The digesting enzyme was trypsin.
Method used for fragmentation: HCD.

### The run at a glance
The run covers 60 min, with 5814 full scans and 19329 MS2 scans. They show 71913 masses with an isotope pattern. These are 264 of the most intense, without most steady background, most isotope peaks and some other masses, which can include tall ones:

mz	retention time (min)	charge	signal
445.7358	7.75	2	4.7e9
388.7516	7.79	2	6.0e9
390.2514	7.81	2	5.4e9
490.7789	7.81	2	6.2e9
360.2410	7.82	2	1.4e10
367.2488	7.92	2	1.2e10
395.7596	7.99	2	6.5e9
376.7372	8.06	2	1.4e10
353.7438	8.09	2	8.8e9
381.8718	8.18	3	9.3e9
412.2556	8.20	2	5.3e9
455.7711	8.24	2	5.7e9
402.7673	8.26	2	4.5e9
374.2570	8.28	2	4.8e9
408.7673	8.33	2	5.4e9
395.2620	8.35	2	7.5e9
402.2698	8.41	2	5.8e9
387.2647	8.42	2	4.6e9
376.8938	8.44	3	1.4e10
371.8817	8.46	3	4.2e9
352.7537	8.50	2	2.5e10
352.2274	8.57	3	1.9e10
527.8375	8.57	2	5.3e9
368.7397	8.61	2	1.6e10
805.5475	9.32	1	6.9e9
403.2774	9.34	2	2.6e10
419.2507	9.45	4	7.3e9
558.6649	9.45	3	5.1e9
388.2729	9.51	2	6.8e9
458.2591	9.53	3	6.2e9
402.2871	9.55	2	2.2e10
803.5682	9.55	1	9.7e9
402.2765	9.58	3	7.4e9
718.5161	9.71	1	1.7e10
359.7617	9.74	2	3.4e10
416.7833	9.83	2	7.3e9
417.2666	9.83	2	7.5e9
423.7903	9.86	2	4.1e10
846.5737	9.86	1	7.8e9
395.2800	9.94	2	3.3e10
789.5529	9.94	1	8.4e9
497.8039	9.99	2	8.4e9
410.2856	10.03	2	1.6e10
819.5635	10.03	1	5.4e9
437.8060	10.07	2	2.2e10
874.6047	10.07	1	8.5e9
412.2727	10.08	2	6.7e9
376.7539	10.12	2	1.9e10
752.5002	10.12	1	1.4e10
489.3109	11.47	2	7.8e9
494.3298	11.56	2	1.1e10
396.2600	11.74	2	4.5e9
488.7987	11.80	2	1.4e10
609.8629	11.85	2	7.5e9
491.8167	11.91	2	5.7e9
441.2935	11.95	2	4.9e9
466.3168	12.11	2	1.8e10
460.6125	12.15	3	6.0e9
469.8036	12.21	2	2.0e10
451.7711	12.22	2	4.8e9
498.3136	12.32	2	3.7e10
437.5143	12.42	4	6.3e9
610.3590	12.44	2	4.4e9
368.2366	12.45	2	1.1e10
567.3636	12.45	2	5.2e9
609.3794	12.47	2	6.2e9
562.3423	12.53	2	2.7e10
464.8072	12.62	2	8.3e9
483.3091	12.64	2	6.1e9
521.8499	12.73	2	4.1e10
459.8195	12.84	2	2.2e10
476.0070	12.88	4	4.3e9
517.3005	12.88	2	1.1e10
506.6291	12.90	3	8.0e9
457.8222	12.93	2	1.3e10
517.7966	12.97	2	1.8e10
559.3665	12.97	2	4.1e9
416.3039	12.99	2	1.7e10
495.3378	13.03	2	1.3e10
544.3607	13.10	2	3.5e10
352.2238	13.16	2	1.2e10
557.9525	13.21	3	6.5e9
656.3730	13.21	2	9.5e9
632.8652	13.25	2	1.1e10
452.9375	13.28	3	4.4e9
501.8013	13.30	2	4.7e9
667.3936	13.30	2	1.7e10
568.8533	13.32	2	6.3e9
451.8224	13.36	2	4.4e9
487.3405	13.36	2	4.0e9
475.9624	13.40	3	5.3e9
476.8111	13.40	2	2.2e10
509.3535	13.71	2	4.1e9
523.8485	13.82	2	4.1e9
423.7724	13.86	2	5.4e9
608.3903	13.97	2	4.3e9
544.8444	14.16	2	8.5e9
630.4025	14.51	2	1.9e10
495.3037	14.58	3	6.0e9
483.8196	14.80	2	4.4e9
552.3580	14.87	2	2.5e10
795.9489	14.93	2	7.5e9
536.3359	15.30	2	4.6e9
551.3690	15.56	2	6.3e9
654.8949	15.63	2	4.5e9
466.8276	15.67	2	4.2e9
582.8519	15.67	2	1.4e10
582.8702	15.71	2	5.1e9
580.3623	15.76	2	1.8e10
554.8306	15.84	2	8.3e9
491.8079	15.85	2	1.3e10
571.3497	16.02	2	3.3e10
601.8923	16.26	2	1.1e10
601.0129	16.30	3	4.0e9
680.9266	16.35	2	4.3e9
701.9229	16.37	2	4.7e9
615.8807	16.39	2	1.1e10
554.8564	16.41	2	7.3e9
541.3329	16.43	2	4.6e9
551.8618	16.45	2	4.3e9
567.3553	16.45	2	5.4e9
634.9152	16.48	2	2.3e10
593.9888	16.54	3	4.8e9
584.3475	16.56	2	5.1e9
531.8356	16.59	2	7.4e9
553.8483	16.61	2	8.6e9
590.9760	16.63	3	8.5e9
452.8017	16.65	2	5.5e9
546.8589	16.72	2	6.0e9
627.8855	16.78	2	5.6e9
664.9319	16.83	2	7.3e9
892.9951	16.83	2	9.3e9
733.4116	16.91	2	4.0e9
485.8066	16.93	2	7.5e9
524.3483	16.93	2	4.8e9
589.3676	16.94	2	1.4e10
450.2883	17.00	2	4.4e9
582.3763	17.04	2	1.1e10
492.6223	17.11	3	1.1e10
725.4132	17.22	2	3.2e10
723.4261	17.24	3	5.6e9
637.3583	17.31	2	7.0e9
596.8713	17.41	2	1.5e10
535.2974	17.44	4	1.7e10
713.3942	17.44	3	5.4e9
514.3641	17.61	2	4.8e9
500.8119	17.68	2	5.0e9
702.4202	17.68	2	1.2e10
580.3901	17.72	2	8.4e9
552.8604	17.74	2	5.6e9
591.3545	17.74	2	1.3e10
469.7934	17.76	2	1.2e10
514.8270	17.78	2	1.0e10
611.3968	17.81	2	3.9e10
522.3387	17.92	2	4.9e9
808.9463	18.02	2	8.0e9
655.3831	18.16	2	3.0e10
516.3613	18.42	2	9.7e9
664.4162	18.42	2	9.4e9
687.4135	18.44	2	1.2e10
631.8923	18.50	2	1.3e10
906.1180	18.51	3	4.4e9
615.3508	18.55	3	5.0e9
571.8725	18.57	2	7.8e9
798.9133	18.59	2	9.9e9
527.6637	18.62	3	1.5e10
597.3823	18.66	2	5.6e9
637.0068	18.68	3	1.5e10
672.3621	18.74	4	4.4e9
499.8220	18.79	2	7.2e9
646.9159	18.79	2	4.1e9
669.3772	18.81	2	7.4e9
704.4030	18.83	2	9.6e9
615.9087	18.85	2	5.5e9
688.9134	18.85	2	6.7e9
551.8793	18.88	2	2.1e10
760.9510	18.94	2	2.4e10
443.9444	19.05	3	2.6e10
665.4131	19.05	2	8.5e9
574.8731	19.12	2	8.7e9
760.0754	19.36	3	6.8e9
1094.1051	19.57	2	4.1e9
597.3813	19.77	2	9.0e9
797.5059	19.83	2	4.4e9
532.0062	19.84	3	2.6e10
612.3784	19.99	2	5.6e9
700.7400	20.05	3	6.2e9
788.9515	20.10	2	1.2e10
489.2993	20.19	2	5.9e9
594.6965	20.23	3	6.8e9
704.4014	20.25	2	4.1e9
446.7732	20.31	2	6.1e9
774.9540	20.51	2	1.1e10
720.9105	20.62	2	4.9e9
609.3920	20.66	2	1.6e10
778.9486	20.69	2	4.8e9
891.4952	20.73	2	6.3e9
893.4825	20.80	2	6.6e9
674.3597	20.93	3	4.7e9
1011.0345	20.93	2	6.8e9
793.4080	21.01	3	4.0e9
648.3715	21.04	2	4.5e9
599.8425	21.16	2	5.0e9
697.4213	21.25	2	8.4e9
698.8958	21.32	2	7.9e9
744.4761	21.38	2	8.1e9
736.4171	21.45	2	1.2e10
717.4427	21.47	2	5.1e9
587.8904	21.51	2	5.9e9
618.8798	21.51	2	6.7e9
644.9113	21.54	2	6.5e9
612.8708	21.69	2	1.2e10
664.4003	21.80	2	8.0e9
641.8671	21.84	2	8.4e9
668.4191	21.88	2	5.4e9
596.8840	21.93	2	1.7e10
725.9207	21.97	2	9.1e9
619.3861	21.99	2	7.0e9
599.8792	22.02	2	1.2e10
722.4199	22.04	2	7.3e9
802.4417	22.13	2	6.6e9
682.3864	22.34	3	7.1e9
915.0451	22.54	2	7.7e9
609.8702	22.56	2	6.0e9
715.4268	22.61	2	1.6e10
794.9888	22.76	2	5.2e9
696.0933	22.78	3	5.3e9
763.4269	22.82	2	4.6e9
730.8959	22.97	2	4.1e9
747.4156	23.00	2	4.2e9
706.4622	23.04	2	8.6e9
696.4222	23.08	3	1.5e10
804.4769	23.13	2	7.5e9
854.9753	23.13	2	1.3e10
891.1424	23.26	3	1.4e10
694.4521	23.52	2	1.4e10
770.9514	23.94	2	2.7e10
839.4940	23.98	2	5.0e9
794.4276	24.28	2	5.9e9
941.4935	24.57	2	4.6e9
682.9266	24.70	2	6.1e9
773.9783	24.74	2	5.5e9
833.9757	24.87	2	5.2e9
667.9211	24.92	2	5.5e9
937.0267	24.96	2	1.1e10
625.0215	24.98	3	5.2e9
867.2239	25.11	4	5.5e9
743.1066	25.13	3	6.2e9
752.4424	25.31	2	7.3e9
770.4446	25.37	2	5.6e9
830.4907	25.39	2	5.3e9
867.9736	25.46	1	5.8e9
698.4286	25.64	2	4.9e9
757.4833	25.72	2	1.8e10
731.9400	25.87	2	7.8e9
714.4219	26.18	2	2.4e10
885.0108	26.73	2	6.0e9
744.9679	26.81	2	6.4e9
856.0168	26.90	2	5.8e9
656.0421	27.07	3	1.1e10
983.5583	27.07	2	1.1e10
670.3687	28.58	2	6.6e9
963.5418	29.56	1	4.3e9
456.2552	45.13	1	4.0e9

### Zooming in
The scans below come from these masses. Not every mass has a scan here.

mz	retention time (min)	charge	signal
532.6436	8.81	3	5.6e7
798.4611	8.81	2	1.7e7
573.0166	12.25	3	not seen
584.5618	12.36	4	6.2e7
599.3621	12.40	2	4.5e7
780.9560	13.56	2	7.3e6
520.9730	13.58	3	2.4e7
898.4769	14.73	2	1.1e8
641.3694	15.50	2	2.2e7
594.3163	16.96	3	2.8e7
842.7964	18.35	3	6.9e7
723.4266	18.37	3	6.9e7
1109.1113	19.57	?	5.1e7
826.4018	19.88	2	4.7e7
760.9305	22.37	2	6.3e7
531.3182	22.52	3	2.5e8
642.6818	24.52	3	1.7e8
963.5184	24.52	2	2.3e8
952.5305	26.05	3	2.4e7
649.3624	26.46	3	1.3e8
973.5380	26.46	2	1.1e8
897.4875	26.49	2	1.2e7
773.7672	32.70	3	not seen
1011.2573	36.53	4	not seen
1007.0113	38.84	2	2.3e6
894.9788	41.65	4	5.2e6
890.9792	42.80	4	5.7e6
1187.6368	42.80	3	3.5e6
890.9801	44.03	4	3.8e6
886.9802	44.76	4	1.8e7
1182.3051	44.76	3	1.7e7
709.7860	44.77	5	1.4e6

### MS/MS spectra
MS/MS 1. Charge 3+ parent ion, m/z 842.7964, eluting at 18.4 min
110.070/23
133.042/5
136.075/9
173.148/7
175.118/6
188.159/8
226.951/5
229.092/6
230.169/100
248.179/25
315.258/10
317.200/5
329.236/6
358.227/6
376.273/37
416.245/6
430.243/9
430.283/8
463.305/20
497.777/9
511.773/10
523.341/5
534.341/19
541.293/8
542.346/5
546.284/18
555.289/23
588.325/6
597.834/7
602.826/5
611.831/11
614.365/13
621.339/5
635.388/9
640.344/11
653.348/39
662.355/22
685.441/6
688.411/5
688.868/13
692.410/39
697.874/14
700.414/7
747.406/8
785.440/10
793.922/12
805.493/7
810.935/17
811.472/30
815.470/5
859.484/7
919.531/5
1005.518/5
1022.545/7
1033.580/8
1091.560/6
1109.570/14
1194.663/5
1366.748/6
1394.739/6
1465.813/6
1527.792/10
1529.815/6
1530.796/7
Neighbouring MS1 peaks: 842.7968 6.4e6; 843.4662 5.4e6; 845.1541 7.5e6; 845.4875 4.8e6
Candidates, best first:
1) [+229.1629]-RSDTGLYSITAVNNLGTASK[+229.1629]: 0.99
Fragment assignments: [(376.273, "y1"), (463.305, "y2"), (534.341, "y3"), (635.388, "y4"), (692.410, "y5"), (805.493, "y6"), (919.531, "y7"), (1033.580, "y8"), (588.325, "b3"), (859.484, "b6"), (430.243, "b6²⁺"), (1022.545, "b7"), (511.773, "b7²⁺"), (1109.570, "b8"), (555.289, "b8²⁺"), (611.831, "b9²⁺"), (662.355, "b10²⁺"), (1394.739, "b11"), (697.874, "b11²⁺"), (747.406, "b12²⁺"), (1005.518, "b7-NH3"), (1091.560, "b8-H2O"), (546.284, "b8-H2O²⁺"), (602.826, "b9-H2O²⁺"), (653.348, "b10-H2O²⁺"), (688.868, "b11-H2O²⁺"), (1366.748, "a11"), (229.092, "int. NN"), (136.075, "imm. Y"), (230.169, "tag ion")]

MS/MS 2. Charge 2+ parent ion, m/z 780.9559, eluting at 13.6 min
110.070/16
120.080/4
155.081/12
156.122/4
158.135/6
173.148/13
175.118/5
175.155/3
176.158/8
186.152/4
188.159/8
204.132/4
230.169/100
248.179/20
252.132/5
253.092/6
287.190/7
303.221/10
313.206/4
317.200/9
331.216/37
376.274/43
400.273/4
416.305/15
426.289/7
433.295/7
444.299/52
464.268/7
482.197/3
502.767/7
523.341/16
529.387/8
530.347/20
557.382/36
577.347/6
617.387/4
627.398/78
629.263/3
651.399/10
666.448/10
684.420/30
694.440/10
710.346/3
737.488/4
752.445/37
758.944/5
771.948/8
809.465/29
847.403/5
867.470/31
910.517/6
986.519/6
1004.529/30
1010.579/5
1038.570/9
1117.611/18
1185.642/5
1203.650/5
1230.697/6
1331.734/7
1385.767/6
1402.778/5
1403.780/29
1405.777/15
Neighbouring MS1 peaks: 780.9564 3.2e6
Candidates, best first:
1) [+229.1629]-TIIHDTQFK[+229.1629]: 0.99
Fragment assignments: [(376.274, "y1"), (523.341, "y2"), (651.399, "y3"), (752.445, "y4"), (867.470, "y5"), (1004.529, "y6"), (502.767, "y6²⁺"), (1117.611, "y7"), (1230.697, "y8"), (331.216, "b1"), (444.299, "b2"), (557.382, "b3"), (694.440, "b4"), (809.465, "b5"), (910.517, "b6"), (1038.570, "b7"), (1185.642, "b8"), (986.519, "y6-H2O"), (426.289, "b2-H2O"), (303.221, "a1"), (416.305, "a2"), (529.387, "a3"), (666.448, "a4"), (1010.579, "a7"), (771.948, "prec-H2O²⁺"), (253.092, "int. HD"), (482.197, "int. HDTQ"), (110.070, "imm. H"), (120.080, "imm. F"), (230.169, "tag ion")]

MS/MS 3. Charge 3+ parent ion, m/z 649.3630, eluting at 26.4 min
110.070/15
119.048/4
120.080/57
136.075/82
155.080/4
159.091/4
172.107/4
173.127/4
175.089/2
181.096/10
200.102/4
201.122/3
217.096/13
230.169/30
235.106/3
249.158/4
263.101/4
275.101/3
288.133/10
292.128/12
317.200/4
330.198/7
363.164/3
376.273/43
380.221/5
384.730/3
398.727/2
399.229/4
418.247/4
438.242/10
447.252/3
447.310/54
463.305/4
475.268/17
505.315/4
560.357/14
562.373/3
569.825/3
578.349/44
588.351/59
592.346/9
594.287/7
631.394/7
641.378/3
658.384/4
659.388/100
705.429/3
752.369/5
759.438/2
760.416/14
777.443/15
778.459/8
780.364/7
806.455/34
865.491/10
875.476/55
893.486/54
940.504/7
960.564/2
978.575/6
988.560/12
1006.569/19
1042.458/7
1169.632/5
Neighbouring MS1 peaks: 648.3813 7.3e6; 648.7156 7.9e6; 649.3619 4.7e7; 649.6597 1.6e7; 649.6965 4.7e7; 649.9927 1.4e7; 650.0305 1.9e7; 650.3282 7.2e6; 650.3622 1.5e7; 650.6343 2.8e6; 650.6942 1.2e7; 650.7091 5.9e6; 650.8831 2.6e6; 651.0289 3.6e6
Candidates, best first:
1) [+229.1629]-STGLAFSLYQAMAK[+229.1629]: 0.99
Fragment assignments: [(376.273, "y1"), (447.310, "y2"), (578.349, "y3"), (777.443, "y5"), (940.504, "y6"), (317.200, "b1"), (418.247, "b2"), (475.268, "b3"), (588.351, "b4"), (659.388, "b5"), (806.455, "b6"), (893.486, "b7"), (1006.569, "b8"), (1169.632, "b9"), (760.416, "y5-NH3"), (641.378, "b5-H2O"), (875.476, "b7-H2O"), (988.560, "b8-H2O"), (560.357, "a4"), (631.394, "a5"), (778.459, "a6"), (865.491, "a7"), (978.575, "a8"), (172.107, "int. QA-CO"), (173.127, "int. SL-CO"), (200.102, "int. QA"), (201.122, "int. SL"), (217.096, "int. FS-H2O"), (235.106, "int. FS"), (292.128, "int. YQ"), (363.164, "int. YQA"), (120.080, "imm. F"), (136.075, "imm. Y"), (230.169, "tag ion")]

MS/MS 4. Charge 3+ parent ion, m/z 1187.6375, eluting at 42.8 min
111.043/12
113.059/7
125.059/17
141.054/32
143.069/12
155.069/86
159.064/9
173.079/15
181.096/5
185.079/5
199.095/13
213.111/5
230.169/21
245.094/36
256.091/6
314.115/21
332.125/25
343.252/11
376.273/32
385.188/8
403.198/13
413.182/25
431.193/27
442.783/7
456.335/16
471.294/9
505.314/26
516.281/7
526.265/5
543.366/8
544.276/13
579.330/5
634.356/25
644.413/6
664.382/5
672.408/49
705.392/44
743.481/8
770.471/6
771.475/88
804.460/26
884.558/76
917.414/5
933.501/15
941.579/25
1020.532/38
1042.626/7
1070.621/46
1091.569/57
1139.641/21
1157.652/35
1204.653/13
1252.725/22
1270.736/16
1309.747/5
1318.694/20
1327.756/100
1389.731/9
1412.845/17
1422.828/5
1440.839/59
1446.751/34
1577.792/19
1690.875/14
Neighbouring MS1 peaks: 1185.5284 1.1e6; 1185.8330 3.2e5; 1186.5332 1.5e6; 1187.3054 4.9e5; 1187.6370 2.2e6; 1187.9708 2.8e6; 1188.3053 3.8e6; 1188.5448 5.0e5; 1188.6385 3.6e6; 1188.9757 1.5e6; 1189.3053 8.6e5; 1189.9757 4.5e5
Candidates, best first:
1) [+229.1629]-LISEVIGESLGIPM[+15.9949]SVLMGANIASEVAEEK[+229.1629]: 0.98
Fragment assignments: [(376.273, "y1"), (505.314, "y2"), (634.356, "y3"), (705.392, "y4"), (804.460, "y5"), (933.501, "y6"), (1020.532, "y7"), (1091.569, "y8"), (1204.653, "y9"), (1318.694, "y10"), (1389.731, "y11"), (1446.751, "y12"), (1577.792, "y13"), (1690.875, "y14"), (343.252, "b1"), (456.335, "b2"), (543.366, "b3"), (672.408, "b4"), (771.475, "b5"), (884.558, "b6"), (941.579, "b7"), (1070.621, "b8"), (1157.652, "b9"), (1270.736, "b10"), (1327.756, "b11"), (1440.839, "b12"), (1139.641, "b9-H2O"), (1252.725, "b10-H2O"), (1309.747, "b11-H2O"), (1422.828, "b12-H2O"), (644.413, "a4"), (743.481, "a5"), (1042.626, "a8"), (1412.845, "a12"), (245.094, "int. PM[+15.9949]"), (314.115, "int. PM[+15.9949]S-H2O"), (332.125, "int. PM[+15.9949]S"), (431.193, "int. PM[+15.9949]SV"), (544.276, "int. PM[+15.9949]SVL"), (230.169, "tag ion")]

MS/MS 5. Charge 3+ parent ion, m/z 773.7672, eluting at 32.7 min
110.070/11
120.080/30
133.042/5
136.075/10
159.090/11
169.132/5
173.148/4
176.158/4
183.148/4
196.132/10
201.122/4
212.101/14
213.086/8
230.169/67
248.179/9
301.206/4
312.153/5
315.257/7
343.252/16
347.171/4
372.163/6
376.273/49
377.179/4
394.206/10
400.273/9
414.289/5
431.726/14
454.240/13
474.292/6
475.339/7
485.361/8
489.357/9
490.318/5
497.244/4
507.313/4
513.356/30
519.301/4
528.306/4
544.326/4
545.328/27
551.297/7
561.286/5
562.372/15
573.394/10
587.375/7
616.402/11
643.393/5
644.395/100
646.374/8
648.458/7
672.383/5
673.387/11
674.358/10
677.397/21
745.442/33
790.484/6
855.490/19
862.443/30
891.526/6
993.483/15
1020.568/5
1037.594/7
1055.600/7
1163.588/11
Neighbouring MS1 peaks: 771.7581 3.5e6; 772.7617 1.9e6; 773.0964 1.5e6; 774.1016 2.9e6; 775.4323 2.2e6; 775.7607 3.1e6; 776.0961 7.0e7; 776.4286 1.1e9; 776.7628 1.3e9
Candidates, best first:
1) [+229.1629]-LMAVPNLSMLETIDSVK[+229.1629]: 0.99
Fragment assignments: [(376.273, "y1"), (475.339, "y2"), (562.372, "y3"), (677.397, "y4"), (790.484, "y5"), (891.526, "y6"), (1020.568, "y7"), (343.252, "b1"), (474.292, "b2"), (545.328, "b3"), (644.395, "b4"), (855.490, "b6"), (1055.600, "b8"), (1037.594, "b8-H2O"), (315.257, "a1"), (616.402, "a4"), (230.169, "tag ion")]

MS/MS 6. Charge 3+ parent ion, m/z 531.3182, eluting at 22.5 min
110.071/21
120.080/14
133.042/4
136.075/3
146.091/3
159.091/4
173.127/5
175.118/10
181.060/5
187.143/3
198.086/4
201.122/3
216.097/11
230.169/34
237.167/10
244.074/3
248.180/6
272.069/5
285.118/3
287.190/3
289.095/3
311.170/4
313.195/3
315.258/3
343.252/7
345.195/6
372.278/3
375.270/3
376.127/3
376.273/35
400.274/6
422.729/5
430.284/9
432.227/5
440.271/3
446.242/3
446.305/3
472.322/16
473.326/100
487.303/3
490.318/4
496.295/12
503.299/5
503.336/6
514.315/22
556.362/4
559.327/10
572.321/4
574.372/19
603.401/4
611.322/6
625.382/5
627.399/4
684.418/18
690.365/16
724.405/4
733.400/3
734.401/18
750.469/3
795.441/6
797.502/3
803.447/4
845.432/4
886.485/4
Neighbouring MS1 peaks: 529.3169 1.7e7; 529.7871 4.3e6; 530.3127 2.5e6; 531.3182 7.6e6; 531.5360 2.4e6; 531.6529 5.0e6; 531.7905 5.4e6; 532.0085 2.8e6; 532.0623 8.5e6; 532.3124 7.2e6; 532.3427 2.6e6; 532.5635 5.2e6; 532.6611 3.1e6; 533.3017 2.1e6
Candidates, best first:
1) [+229.1629]-GLNLGLALDHALR: 0.99
Fragment assignments: [(175.118, "y1"), (496.295, "y4"), (611.322, "y5"), (724.405, "y6"), (795.441, "y7"), (287.190, "b1"), (400.274, "b2"), (514.315, "b3"), (627.399, "b4"), (684.418, "b5"), (797.502, "b6"), (372.278, "a2"), (110.071, "imm. H"), (230.169, "tag ion")]

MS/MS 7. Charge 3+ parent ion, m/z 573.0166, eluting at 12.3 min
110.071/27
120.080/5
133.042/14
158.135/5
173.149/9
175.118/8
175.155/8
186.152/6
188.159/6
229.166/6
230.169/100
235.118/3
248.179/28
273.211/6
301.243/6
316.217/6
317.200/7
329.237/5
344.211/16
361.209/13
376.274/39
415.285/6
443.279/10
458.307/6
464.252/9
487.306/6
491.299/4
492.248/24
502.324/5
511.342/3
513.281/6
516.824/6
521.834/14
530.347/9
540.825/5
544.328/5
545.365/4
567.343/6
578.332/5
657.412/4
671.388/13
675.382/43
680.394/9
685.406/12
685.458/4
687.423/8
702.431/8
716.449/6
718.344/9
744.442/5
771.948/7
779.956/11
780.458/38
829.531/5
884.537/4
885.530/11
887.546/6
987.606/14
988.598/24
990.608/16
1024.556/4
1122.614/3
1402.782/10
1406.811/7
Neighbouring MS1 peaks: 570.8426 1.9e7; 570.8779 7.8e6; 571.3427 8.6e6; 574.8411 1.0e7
Candidates, best first:
1) [+229.1629]-NVEIK[+229.1629]PSDK[+229.1629]: 0.99
Fragment assignments: [(376.274, "y1"), (491.299, "y2"), (578.332, "y3"), (675.382, "y4"), (516.824, "y5²⁺"), (687.423, "y8²⁺"), (344.211, "b1"), (443.279, "b2"), (685.406, "b4"), (521.834, "b5²⁺"), (671.388, "b8²⁺"), (316.217, "a1"), (415.285, "a2"), (544.328, "a3"), (657.412, "a4"), (567.343, "prec-NH3³⁺"), (230.169, "tag ion")]

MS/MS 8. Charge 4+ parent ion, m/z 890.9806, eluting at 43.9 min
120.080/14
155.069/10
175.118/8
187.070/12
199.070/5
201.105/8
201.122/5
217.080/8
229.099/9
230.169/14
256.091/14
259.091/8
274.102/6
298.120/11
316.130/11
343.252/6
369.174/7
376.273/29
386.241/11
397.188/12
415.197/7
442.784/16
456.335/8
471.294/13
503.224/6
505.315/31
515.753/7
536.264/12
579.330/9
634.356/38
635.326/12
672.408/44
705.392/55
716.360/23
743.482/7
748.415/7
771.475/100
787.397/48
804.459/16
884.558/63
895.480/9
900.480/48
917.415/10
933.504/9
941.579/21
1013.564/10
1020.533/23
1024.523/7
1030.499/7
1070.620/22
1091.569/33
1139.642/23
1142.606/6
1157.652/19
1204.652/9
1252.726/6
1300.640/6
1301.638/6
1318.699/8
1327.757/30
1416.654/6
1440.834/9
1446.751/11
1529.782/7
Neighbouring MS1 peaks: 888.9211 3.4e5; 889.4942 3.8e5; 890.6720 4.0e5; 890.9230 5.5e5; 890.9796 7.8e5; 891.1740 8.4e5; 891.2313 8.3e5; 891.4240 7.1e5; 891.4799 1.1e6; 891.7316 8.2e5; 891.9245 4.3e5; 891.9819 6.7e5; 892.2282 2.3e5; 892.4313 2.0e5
Same neutral mass as scan 4, in a different charge state. Recurring here: scan 4's y4, y5, y6, y7, y8, y9, y10 and y12.
Candidates, best first:
1) [+229.1629]-LISEVIGESLGIPM[+15.9949]SVLMGANIASEVAEEK[+229.1629]: 0.60
2) [+229.1629]-LISEVIGESLGIPMSVLM[+15.9949]GANIASEVAEEK[+229.1629]: 0.40
Fragment assignments, assuming the first: [(376.273, "y1"), (505.315, "y2"), (634.356, "y3"), (705.392, "y4"), (804.459, "y5"), (933.504, "y6"), (1020.533, "y7"), (1091.569, "y8"), (1204.652, "y9"), (1318.699, "y10"), (1446.751, "y12"), (895.480, "y15²⁺"), (343.252, "b1"), (456.335, "b2"), (672.408, "b4"), (771.475, "b5"), (884.558, "b6"), (941.579, "b7"), (1070.620, "b8"), (1157.652, "b9"), (1327.757, "b11"), (1440.834, "b12"), (1139.642, "b9-H2O"), (1252.726, "b10-H2O"), (743.482, "a5"), (187.070, "int. GE"), (199.070, "int. SE-H2O"), (201.122, "int. IS"), (217.080, "int. SE"), (256.091, "int. GES-H2O"), (259.091, "int. EE"), (274.102, "int. GES"), (415.197, "int. GIPM[+15.9949]"), (230.169, "tag ion")]

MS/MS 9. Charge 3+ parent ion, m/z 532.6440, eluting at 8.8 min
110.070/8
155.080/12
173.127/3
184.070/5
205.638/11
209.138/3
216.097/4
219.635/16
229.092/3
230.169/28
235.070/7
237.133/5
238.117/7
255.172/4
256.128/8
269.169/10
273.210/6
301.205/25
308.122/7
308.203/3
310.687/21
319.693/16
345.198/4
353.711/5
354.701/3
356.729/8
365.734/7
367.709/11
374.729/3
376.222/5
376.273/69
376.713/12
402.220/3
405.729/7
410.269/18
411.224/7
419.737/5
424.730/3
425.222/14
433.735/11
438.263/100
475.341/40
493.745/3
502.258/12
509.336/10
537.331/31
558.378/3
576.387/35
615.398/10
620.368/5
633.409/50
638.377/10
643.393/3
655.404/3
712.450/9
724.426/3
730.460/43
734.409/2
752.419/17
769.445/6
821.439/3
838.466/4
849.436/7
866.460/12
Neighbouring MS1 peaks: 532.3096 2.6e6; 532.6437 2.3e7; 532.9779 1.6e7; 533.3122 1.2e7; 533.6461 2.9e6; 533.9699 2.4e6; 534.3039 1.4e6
Candidates, best first:
1) [+229.1629]-AHVTNNPGTVK[+229.1629]: 0.99
Fragment assignments: [(376.273, "y1"), (475.341, "y2"), (576.387, "y3"), (633.409, "y4"), (730.460, "y5"), (365.734, "y5²⁺"), (301.205, "b1"), (438.263, "b2"), (219.635, "b2²⁺"), (537.331, "b3"), (269.169, "b3²⁺"), (638.377, "b4"), (319.693, "b4²⁺"), (752.419, "b5"), (376.713, "b5²⁺"), (866.460, "b6"), (433.735, "b6²⁺"), (558.378, "y3-H2O"), (615.398, "y4-H2O"), (308.203, "y4-H2O²⁺"), (712.450, "y5-H2O"), (356.729, "y5-H2O²⁺"), (620.368, "b4-H2O"), (310.687, "b4-H2O²⁺"), (734.409, "b5-H2O"), (367.709, "b5-H2O²⁺"), (849.436, "b6-NH3"), (424.730, "b6-H2O²⁺"), (425.222, "b6-NH3²⁺"), (502.258, "b8-NH3²⁺"), (273.210, "a1"), (410.269, "a2"), (509.336, "a3"), (724.426, "a5"), (838.466, "a6"), (155.080, "int. PG"), (209.138, "int. HV-CO"), (216.097, "int. TN"), (229.092, "int. NN"), (237.133, "int. HV"), (238.117, "int. PGT-H2O"), (256.128, "int. PGT"), (110.070, "imm. H"), (230.169, "tag ion")]

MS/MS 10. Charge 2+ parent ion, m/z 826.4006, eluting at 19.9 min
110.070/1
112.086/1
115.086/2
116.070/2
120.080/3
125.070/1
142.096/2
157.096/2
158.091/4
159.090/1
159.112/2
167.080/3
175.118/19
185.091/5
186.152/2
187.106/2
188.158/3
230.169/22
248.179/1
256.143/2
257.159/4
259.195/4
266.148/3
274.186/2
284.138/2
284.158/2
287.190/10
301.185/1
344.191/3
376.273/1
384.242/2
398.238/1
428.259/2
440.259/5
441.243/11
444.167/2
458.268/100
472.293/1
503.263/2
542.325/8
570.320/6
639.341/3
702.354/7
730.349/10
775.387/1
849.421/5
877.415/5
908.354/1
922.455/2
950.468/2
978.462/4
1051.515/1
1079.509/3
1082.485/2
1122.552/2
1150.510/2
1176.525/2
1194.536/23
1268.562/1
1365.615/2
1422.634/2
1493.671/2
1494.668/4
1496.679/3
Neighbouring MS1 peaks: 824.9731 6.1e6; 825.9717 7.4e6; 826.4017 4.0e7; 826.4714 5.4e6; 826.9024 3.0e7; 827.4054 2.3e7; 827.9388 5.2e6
Candidates, best first:
1) [+229.1629]-GPWC[+57.0215]FTTDPSVR: 0.99
Fragment assignments: [(175.118, "y1"), (274.186, "y2"), (458.268, "y4"), (775.387, "y7"), (922.455, "y8"), (1082.485, "y9"), (1268.562, "y10"), (1365.615, "y11"), (287.190, "b1"), (384.242, "b2"), (570.320, "b3"), (730.349, "b4"), (877.415, "b5"), (978.462, "b6"), (1079.509, "b7"), (1194.536, "b8"), (158.091, "y1-NH3"), (257.159, "y2-NH3"), (344.191, "y3-NH3"), (440.259, "y4-H2O"), (441.243, "y4-NH3"), (1176.525, "b8-H2O"), (259.195, "a1"), (542.325, "a3"), (702.354, "a4"), (849.421, "a5"), (950.468, "a6"), (1051.515, "a7"), (157.096, "int. PS-CO"), (159.112, "int. SV-CO"), (167.080, "int. PS-H2O"), (185.091, "int. PS"), (187.106, "int. SV"), (256.143, "int. PW-CO"), (266.148, "int. PSV-H2O"), (284.138, "int. PW"), (284.158, "int. PSV"), (444.167, "int. PWC[+57.0215]"), (112.086, "imm. R-NH3"), (120.080, "imm. F"), (159.090, "imm. W"), (230.169, "tag ion")]

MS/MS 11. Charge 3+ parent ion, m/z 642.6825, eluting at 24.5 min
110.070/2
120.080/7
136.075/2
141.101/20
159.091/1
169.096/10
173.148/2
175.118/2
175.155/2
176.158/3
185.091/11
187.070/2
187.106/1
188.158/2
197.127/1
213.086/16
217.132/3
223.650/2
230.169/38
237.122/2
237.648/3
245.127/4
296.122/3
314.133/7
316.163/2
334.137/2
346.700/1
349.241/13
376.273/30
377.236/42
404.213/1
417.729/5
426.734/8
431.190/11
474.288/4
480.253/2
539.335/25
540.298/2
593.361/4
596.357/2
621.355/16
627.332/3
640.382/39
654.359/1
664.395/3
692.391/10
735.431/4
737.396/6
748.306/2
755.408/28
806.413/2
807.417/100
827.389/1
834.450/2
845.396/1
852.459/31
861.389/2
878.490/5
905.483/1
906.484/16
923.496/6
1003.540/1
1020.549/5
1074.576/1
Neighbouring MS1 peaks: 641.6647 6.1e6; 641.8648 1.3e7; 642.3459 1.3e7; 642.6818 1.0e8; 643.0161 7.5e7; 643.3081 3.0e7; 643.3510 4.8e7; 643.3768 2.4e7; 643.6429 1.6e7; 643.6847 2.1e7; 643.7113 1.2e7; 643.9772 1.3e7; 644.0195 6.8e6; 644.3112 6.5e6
Candidates, best first:
1) [+229.1629]-FPFADVPAPDTYK[+229.1629]: 0.99
Fragment assignments: [(376.273, "y1"), (539.335, "y2"), (640.382, "y3"), (755.408, "y4"), (852.459, "y5"), (426.734, "y5²⁺"), (923.496, "y6"), (1020.549, "y7"), (377.236, "b1"), (474.288, "b2"), (621.355, "b3"), (692.391, "b4"), (807.417, "b5"), (906.484, "b6"), (1003.540, "b7"), (1074.576, "b8"), (737.396, "y4-H2O"), (834.450, "y5-H2O"), (417.729, "y5-H2O²⁺"), (905.483, "y6-H2O"), (349.241, "a1"), (593.361, "a3"), (664.395, "a4"), (878.490, "a6"), (141.101, "int. PA-CO"), (169.096, "int. PA"), (185.091, "int. PD-CO"), (187.070, "int. AD"), (197.127, "int. VP"), (213.086, "int. PD"), (217.132, "int. PF-CO"), (245.127, "int. PF"), (296.122, "int. PDT-H2O"), (314.133, "int. PDT"), (316.163, "int. PFA"), (334.137, "int. FAD"), (431.190, "int. PFAD"), (120.080, "imm. F"), (136.075, "imm. Y"), (230.169, "tag ion")]

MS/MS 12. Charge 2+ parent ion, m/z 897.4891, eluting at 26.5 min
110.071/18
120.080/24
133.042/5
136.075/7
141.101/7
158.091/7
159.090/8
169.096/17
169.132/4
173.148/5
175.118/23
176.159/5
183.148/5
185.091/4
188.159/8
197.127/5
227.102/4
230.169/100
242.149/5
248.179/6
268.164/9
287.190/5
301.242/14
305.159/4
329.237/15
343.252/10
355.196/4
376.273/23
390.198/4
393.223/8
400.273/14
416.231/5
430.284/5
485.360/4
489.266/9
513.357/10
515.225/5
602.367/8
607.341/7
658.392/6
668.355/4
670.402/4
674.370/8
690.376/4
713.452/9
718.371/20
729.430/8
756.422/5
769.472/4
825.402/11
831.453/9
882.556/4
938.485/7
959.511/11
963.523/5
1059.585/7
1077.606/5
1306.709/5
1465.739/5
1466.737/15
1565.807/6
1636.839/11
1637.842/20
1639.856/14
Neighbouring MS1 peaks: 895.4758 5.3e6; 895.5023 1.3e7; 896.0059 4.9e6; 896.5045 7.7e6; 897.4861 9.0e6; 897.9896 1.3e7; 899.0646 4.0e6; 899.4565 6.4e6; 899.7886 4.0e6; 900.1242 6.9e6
Candidates, best first:
1) [+229.1629]-VC[+57.0215]TQLQVLTEAFR: 0.99
Fragment assignments: [(175.118, "y1"), (393.223, "y3"), (963.523, "y8"), (1465.739, "y12"), (329.237, "b1"), (489.266, "b2"), (718.371, "b4"), (831.453, "b5"), (959.511, "b6"), (158.091, "y1-NH3"), (305.159, "y2-NH3"), (1059.585, "y9-NH3"), (301.242, "a1"), (690.376, "a4"), (120.080, "imm. F"), (133.042, "imm. C(cam)"), (230.169, "tag ion")]

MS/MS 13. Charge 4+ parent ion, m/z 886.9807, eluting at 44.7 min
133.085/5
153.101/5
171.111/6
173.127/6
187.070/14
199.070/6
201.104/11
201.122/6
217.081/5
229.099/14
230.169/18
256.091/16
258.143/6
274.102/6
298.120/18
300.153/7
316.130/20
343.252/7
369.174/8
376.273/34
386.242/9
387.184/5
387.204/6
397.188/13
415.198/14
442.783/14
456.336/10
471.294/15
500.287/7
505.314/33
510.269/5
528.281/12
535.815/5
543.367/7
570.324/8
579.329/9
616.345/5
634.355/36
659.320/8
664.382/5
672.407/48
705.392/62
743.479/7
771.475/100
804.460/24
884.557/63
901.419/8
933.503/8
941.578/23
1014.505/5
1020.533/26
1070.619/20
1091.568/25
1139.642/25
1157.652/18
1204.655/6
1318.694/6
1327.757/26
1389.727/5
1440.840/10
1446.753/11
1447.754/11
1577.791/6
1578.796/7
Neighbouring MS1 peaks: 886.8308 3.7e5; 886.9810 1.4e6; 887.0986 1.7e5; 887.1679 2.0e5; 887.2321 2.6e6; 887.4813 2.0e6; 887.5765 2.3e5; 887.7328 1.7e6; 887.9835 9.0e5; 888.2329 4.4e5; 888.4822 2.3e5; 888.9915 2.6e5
Relative to scan 4, the neutral mass is about 16.00 Da lighter. The peaks in common include that scan's y6, y7, y8, y9, y10, y11, y12 and y13.
Candidates, best first:
1) [+229.1629]-LISEVIGESLGIPMSVLMGANIASEVAEEK[+229.1629]: 0.99
Fragment assignments: [(376.273, "y1"), (505.314, "y2"), (634.355, "y3"), (705.392, "y4"), (804.460, "y5"), (933.503, "y6"), (1020.533, "y7"), (1091.568, "y8"), (1204.655, "y9"), (1318.694, "y10"), (1389.727, "y11"), (1446.753, "y12"), (1577.791, "y13"), (343.252, "b1"), (456.336, "b2"), (543.367, "b3"), (672.407, "b4"), (771.475, "b5"), (884.557, "b6"), (941.578, "b7"), (1070.619, "b8"), (1157.652, "b9"), (1327.757, "b11"), (1440.840, "b12"), (616.345, "y3-H2O"), (1139.642, "b9-H2O"), (743.479, "a5"), (171.111, "int. IG"), (173.127, "int. IS-CO"), (187.070, "int. GE"), (199.070, "int. SE-H2O"), (201.104, "int. PM-CO"), (201.122, "int. IS"), (217.081, "int. SE"), (229.099, "int. PM"), (256.091, "int. GES-H2O"), (258.143, "int. SLG"), (274.102, "int. GES"), (298.120, "int. PMS-H2O"), (300.153, "int. IGE"), (316.130, "int. PMS"), (387.184, "int. IGES"), (415.198, "int. PMSV"), (528.281, "int. PMSVL"), (659.320, "int. PMSVLM"), (230.169, "tag ion"), (1447.754, "y12 iso1"), (1578.796, "y13 iso1")]

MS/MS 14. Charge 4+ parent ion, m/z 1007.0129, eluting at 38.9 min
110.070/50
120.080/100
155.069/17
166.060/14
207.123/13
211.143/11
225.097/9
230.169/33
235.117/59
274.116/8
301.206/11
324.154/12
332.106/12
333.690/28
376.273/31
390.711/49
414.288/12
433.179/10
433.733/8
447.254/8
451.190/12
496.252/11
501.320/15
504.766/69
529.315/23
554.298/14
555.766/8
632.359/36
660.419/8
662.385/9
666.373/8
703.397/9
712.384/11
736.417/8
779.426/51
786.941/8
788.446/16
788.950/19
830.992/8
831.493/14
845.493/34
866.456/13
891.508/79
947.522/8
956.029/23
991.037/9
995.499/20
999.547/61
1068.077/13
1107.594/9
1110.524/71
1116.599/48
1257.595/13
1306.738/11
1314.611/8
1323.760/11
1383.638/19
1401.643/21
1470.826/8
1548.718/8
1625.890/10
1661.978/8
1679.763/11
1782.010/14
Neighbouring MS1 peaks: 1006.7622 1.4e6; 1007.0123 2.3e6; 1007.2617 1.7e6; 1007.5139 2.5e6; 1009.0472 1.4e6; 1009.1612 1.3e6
Candidates, best first:
1) [+229.1629]-ALSMFSEDFGSFMLPHSEPLTFPARPGGQGNIK[+229.1629] picked at isotope +1: 0.99
Fragment assignments: [(376.273, "y1"), (660.419, "y4"), (845.493, "y6"), (1323.760, "y11"), (662.385, "y11²⁺"), (1470.826, "y12"), (1782.010, "y15"), (891.508, "y15²⁺"), (956.029, "y16²⁺"), (999.547, "y17²⁺"), (1068.077, "y18²⁺"), (712.384, "y18³⁺"), (1116.599, "y19²⁺"), (301.206, "b1"), (414.288, "b2"), (501.320, "b3"), (632.359, "b4"), (779.426, "b5"), (866.456, "b6"), (995.499, "b7"), (1110.524, "b8"), (1257.595, "b9"), (1314.611, "b10"), (1401.643, "b11"), (1548.718, "b12"), (1679.763, "b13"), (1306.738, "y11-NH3"), (947.522, "y16-NH3²⁺"), (991.037, "y17-NH3²⁺"), (1107.594, "y19-H2O²⁺"), (1383.638, "b11-H2O"), (207.123, "int. PH-CO"), (211.143, "int. LP"), (225.097, "int. HS"), (235.117, "int. PH"), (332.106, "int. SED"), (451.190, "int. PHSE"), (110.070, "imm. H"), (120.080, "imm. F"), (230.169, "tag ion")]

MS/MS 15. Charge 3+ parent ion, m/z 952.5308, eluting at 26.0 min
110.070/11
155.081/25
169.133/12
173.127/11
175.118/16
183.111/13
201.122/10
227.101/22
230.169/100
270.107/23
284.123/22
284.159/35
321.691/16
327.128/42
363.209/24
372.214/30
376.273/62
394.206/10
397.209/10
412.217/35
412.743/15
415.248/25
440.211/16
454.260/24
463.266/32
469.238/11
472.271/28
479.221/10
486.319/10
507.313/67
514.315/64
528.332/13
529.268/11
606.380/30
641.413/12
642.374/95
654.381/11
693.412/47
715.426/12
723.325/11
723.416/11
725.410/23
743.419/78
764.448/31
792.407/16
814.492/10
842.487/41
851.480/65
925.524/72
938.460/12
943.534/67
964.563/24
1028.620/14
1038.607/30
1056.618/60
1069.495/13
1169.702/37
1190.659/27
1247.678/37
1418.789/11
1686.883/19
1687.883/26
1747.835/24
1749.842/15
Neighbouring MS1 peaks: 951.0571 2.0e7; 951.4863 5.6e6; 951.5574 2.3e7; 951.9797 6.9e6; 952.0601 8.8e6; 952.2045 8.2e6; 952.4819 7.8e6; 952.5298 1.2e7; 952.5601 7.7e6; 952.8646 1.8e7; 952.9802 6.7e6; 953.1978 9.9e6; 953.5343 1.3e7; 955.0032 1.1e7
Candidates, best first:
1) [+229.1629]-AGGVQTVTLIPGDGIGPEISASVMK[+229.1629]: 0.99
Fragment assignments: [(376.273, "y1"), (507.313, "y2"), (606.380, "y3"), (693.412, "y4"), (764.448, "y5"), (851.480, "y6"), (964.563, "y7"), (1190.659, "y9"), (1247.678, "y10"), (1686.883, "y15"), (415.248, "b3"), (514.315, "b4"), (642.374, "b5"), (743.419, "b6"), (842.487, "b7"), (943.534, "b8"), (1056.618, "b9"), (1169.702, "b10"), (725.410, "b6-H2O"), (925.524, "b8-H2O"), (1038.607, "b9-H2O"), (486.319, "a4"), (715.426, "a6"), (814.492, "a7"), (1028.620, "a9"), (155.081, "int. PG"), (173.127, "int. TV-CO"), (183.111, "int. TV-H2O"), (201.122, "int. TV"), (227.101, "int. PE"), (270.107, "int. PGD"), (284.123, "int. GPE"), (327.128, "int. PGDG"), (397.209, "int. IGPE"), (440.211, "int. PGDGI"), (230.169, "tag ion"), (1687.883, "y15 iso1")]

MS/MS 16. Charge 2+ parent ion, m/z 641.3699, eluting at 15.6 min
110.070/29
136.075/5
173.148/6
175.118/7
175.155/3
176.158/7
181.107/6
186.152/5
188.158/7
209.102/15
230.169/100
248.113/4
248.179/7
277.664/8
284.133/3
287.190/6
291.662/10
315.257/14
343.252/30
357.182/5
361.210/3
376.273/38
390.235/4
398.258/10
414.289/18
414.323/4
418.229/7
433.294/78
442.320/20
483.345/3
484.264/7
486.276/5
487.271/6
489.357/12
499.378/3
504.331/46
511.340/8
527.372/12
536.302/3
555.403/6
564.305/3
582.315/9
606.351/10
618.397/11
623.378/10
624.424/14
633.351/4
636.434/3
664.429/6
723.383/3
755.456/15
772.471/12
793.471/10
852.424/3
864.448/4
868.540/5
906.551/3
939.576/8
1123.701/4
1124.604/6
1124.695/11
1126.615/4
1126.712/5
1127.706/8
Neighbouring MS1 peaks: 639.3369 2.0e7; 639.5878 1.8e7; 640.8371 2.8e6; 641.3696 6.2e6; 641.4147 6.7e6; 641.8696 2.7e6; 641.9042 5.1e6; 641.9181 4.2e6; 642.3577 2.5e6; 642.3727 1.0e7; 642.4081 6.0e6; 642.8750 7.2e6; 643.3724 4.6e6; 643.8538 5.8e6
Candidates, best first:
1) [+229.1629]-GQAFLC[+57.0215]K[+229.1629]: 0.40
Fragment assignments: [(376.273, "y1"), (536.302, "y2"), (287.190, "b1"), (633.351, "b4"), (230.169, "tag ion")]

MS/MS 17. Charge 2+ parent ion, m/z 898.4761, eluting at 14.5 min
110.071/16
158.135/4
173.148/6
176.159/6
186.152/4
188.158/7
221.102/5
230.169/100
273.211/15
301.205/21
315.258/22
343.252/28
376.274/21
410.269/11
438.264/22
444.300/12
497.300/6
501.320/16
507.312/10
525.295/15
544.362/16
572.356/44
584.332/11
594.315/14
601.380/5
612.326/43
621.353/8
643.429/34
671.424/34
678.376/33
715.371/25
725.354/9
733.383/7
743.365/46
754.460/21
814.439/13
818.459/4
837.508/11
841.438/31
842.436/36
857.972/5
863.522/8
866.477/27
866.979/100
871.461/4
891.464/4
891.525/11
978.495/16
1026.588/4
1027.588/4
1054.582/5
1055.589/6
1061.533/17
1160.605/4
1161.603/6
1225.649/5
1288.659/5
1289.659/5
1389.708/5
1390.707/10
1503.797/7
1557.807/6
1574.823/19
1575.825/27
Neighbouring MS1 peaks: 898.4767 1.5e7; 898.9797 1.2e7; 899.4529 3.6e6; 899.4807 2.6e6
Candidates, best first:
1) [+229.1629]-LTGAVM[+15.9949]HYGNMK[+229.1629]: 0.99
Fragment assignments: [(376.274, "y1"), (507.312, "y2"), (621.353, "y3"), (678.376, "y4"), (841.438, "y5"), (978.495, "y6"), (343.252, "b1"), (444.300, "b2"), (501.320, "b3"), (572.356, "b4"), (671.424, "b5"), (818.459, "b6"), (1061.533, "y7-CH4SO"), (1160.605, "y8-CH4SO"), (1288.659, "y10-CH4SO"), (1389.708, "y11-CH4SO"), (754.460, "b6-CH4SO"), (1054.582, "b8-CH4SO"), (1225.649, "b10-CH4SO"), (315.258, "a1"), (544.362, "a4"), (643.429, "a5"), (866.477, "prec-CH4SO²⁺"), (110.071, "imm. H"), (230.169, "tag ion"), (1055.589, "b8-CH4SO iso1"), (1289.659, "y10-CH4SO iso1")]

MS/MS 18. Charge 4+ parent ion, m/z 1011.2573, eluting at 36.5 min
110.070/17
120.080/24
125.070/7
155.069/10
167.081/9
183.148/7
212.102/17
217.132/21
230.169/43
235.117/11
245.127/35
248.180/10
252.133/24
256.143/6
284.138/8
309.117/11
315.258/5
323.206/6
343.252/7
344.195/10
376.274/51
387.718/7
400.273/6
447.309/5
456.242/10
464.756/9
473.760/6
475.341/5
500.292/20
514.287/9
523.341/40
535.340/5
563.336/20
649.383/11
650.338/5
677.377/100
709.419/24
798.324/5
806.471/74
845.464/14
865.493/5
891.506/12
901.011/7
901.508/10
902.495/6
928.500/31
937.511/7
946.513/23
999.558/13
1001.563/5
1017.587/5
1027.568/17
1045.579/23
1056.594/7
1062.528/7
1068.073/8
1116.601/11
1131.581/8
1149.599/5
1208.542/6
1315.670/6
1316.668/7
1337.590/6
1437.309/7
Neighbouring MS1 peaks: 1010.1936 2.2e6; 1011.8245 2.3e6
Candidates, best first:
1) [+229.1629]-ALSM[+15.9949]FSEDFGSFMLPHSEPLTFPARPGGQGNIK[+229.1629] picked at isotope +2: 0.45
2) [+229.1629]-ALSMFSEDFGSFM[+15.9949]LPHSEPLTFPARPGGQGNIK[+229.1629] picked at isotope +2: 0.15
3) [+229.1629]-LFLEPQLTGLAIAM[+15.9949]LPLC[+57.0215]C[+57.0215]AVDC[+57.0215]C[+57.0215]DQPWFK[+229.1629] picked at isotope +1: 0.15
Fragment assignments, assuming the first: [(376.274, "y1"), (500.292, "y8²⁺"), (891.506, "y15²⁺"), (999.558, "y17²⁺"), (1068.073, "y18²⁺"), (1116.601, "y19²⁺"), (1131.581, "y29³⁺"), (1062.528, "b8-CH4SO"), (110.070, "imm. H"), (120.080, "imm. F"), (230.169, "tag ion")]

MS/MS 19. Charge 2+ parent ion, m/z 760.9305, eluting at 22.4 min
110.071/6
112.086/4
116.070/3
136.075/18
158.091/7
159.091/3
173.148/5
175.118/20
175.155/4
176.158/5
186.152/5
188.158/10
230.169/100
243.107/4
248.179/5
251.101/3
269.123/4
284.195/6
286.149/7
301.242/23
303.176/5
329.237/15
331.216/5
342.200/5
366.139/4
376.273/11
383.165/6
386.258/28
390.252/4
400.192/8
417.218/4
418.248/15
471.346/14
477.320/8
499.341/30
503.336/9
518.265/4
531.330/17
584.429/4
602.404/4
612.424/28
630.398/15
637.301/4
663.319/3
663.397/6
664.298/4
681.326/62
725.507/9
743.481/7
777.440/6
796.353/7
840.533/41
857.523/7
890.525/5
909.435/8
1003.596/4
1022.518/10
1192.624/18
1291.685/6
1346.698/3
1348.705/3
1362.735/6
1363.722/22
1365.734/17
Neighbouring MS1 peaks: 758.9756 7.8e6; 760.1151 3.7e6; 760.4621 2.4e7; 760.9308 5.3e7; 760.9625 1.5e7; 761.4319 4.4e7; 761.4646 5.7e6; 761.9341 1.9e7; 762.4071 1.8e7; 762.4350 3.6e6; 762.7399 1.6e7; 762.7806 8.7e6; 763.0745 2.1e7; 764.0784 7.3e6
Candidates, best first:
1) [+229.1629]-VGILLDYTNQR: 0.99
Fragment assignments: [(175.118, "y1"), (303.176, "y2"), (417.218, "y3"), (518.265, "y4"), (681.326, "y5"), (796.353, "y6"), (909.435, "y7"), (1022.518, "y8"), (1192.624, "y10"), (329.237, "b1"), (386.258, "b2"), (499.341, "b3"), (612.424, "b4"), (725.507, "b5"), (840.533, "b6"), (1003.596, "b7"), (158.091, "y1-NH3"), (286.149, "y2-NH3"), (400.192, "y3-NH3"), (663.319, "y5-H2O"), (664.298, "y5-NH3"), (301.242, "a1"), (471.346, "a3"), (584.429, "a4"), (243.107, "int. NQ"), (284.195, "int. GIL"), (342.200, "int. LLD"), (112.086, "imm. R-NH3"), (136.075, "imm. Y"), (230.169, "tag ion")]

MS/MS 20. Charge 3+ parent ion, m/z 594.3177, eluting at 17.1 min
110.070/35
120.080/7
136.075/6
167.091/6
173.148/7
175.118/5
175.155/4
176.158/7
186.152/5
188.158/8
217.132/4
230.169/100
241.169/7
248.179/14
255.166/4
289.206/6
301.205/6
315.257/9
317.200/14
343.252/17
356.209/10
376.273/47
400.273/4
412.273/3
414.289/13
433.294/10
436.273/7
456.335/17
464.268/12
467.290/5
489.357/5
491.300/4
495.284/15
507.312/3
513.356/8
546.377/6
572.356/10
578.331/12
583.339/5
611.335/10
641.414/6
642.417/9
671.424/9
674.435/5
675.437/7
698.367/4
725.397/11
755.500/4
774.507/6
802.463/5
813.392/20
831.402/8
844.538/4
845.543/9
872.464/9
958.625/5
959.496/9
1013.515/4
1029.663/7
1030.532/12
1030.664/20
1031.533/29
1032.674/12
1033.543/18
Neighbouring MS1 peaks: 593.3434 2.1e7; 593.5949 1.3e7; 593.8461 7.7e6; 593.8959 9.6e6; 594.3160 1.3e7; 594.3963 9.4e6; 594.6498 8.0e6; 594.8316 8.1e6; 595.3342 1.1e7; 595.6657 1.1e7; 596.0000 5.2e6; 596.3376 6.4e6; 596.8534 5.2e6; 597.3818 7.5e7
Compared with scan 17, this peptide measures about 15.01 Da lighter. The peaks in common include scan 17's b1, b4, b5, y1 and y2.
Candidates, best first:
1) [+229.1629]-LTGAVMHYGN[+0.9840]MK[+229.1629]: 0.85
Fragment assignments: [(376.273, "y1"), (507.312, "y2"), (343.252, "b1"), (572.356, "b4"), (671.424, "b5"), (802.463, "b6"), (315.257, "a1"), (110.070, "imm. H"), (136.075, "imm. Y"), (230.169, "tag ion")]

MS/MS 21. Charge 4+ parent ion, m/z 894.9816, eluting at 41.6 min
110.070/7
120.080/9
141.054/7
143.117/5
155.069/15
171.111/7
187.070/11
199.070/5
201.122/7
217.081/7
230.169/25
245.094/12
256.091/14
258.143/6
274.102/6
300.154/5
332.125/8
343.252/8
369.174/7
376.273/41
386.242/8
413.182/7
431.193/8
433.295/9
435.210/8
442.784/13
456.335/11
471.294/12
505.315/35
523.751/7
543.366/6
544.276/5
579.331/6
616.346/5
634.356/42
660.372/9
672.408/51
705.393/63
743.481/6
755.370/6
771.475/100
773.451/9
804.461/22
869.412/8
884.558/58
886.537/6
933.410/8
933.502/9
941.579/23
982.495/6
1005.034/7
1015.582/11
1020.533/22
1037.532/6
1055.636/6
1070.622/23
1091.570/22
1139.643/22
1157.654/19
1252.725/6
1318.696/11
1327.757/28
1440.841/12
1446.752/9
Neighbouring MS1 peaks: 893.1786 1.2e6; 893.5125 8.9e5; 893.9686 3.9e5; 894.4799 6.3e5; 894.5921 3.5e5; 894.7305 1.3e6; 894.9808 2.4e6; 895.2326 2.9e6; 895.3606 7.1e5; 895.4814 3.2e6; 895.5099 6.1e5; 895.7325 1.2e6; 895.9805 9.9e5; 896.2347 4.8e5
Compared with scan 4, the neutral mass is about 16.01 Da heavier. The peaks in common include scan 4's y3, y4, y5, y6, y7, y8, y10 and y12.
Candidates, best first:
1) [+229.1629]-LISEVIGESLGIPM[+15.9949]SVLM[+15.9949]GANIASEVAEEK[+229.1629]: 0.99
Fragment assignments: [(376.273, "y1"), (505.315, "y2"), (634.356, "y3"), (705.393, "y4"), (804.461, "y5"), (933.502, "y6"), (1020.533, "y7"), (1091.570, "y8"), (1318.696, "y10"), (1446.752, "y12"), (343.252, "b1"), (456.335, "b2"), (543.366, "b3"), (672.408, "b4"), (771.475, "b5"), (884.558, "b6"), (941.579, "b7"), (1070.622, "b8"), (1157.654, "b9"), (1327.757, "b11"), (1440.841, "b12"), (616.346, "y3-H2O"), (1139.643, "b9-H2O"), (1252.725, "b10-H2O"), (743.481, "a5"), (143.117, "int. IG-CO"), (171.111, "int. IG"), (187.070, "int. GE"), (199.070, "int. SE-H2O"), (201.122, "int. IS"), (217.081, "int. SE"), (245.094, "int. PM[+15.9949]"), (256.091, "int. GES-H2O"), (258.143, "int. SLG"), (274.102, "int. GES"), (300.154, "int. IGE"), (332.125, "int. PM[+15.9949]S"), (431.193, "int. PM[+15.9949]SV"), (544.276, "int. PM[+15.9949]SVL"), (230.169, "tag ion")]

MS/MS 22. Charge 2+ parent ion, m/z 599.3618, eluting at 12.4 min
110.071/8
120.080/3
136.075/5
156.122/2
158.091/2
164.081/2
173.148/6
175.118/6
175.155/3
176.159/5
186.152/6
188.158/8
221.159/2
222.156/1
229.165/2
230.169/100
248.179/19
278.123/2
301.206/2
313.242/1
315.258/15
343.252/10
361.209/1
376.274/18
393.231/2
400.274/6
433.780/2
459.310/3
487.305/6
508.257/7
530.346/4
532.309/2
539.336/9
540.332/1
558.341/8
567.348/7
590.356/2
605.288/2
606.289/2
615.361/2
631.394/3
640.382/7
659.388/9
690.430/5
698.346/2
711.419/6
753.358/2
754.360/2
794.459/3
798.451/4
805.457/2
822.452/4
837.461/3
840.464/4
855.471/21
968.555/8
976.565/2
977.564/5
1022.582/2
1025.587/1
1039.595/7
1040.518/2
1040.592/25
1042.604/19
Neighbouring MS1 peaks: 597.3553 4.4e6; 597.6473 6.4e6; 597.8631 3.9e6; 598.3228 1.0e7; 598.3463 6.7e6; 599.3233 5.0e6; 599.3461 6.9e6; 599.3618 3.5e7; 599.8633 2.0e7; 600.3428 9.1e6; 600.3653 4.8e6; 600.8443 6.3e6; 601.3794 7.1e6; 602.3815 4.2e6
Candidates, best first:
1) [+229.1629]-IYSASAK[+229.1629]: 0.25
Fragment assignments: [(376.274, "y1"), (855.471, "y6"), (343.252, "b1"), (822.452, "b6"), (837.461, "y6-H2O"), (315.258, "a1"), (794.459, "a6"), (590.356, "prec-H2O²⁺"), (136.075, "imm. Y"), (230.169, "tag ion")]

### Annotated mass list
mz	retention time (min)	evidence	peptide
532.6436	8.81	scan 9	[+229.1629]-AHVTNNPGTVK[+229.1629]
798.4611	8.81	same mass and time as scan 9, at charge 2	[+229.1629]-AHVTNNPGTVK[+229.1629]
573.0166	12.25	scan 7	[+229.1629]-NVEIK[+229.1629]PSDK[+229.1629]
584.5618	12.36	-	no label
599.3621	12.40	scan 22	[+229.1629]-IYSASAK[+229.1629] (only a guess)
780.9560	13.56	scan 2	[+229.1629]-TIIHDTQFK[+229.1629]
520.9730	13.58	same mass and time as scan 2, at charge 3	[+229.1629]-TIIHDTQFK[+229.1629]
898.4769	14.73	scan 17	[+229.1629]-LTGAVM[+15.9949]HYGNMK[+229.1629]
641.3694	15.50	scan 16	[+229.1629]-GQAFLC[+57.0215]K[+229.1629] (only a guess)
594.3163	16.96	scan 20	[+229.1629]-LTGAVMHYGN[+0.9840]MK[+229.1629]
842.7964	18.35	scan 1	[+229.1629]-RSDTGLYSITAVNNLGTASK[+229.1629]
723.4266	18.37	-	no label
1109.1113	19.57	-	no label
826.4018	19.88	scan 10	[+229.1629]-GPWC[+57.0215]FTTDPSVR
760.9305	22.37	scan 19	[+229.1629]-VGILLDYTNQR
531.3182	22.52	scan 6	[+229.1629]-GLNLGLALDHALR
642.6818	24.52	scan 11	[+229.1629]-FPFADVPAPDTYK[+229.1629]
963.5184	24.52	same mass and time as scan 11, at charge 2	[+229.1629]-FPFADVPAPDTYK[+229.1629]
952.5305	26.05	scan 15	[+229.1629]-AGGVQTVTLIPGDGIGPEISASVMK[+229.1629]
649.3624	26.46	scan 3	[+229.1629]-STGLAFSLYQAMAK[+229.1629]
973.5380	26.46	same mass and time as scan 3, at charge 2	[+229.1629]-STGLAFSLYQAMAK[+229.1629]
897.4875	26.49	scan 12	[+229.1629]-VC[+57.0215]TQLQVLTEAFR
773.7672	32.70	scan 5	[+229.1629]-LMAVPNLSMLETIDSVK[+229.1629]
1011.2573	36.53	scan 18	[+229.1629]-ALSM[+15.9949]FSEDFGSFMLPHSEPLTFPARPGGQGNIK[+229.1629] picked at isotope +2 (only a guess)
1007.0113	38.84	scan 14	[+229.1629]-ALSMFSEDFGSFMLPHSEPLTFPARPGGQGNIK[+229.1629] picked at isotope +1
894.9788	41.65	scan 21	[+229.1629]-LISEVIGESLGIPM[+15.9949]SVLM[+15.9949]GANIASEVAEEK[+229.1629]
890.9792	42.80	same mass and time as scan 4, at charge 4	[+229.1629]-LISEVIGESLGIPM[+15.9949]SVLMGANIASEVAEEK[+229.1629]
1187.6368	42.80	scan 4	[+229.1629]-LISEVIGESLGIPM[+15.9949]SVLMGANIASEVAEEK[+229.1629]
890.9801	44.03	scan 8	[+229.1629]-LISEVIGESLGIPM[+15.9949]SVLMGANIASEVAEEK[+229.1629] (site uncertain)
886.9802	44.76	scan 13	[+229.1629]-LISEVIGESLGIPMSVLMGANIASEVAEEK[+229.1629]
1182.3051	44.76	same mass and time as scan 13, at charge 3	[+229.1629]-LISEVIGESLGIPMSVLMGANIASEVAEEK[+229.1629]
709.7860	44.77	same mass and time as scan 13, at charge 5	[+229.1629]-LISEVIGESLGIPMSVLMGANIASEVAEEK[+229.1629]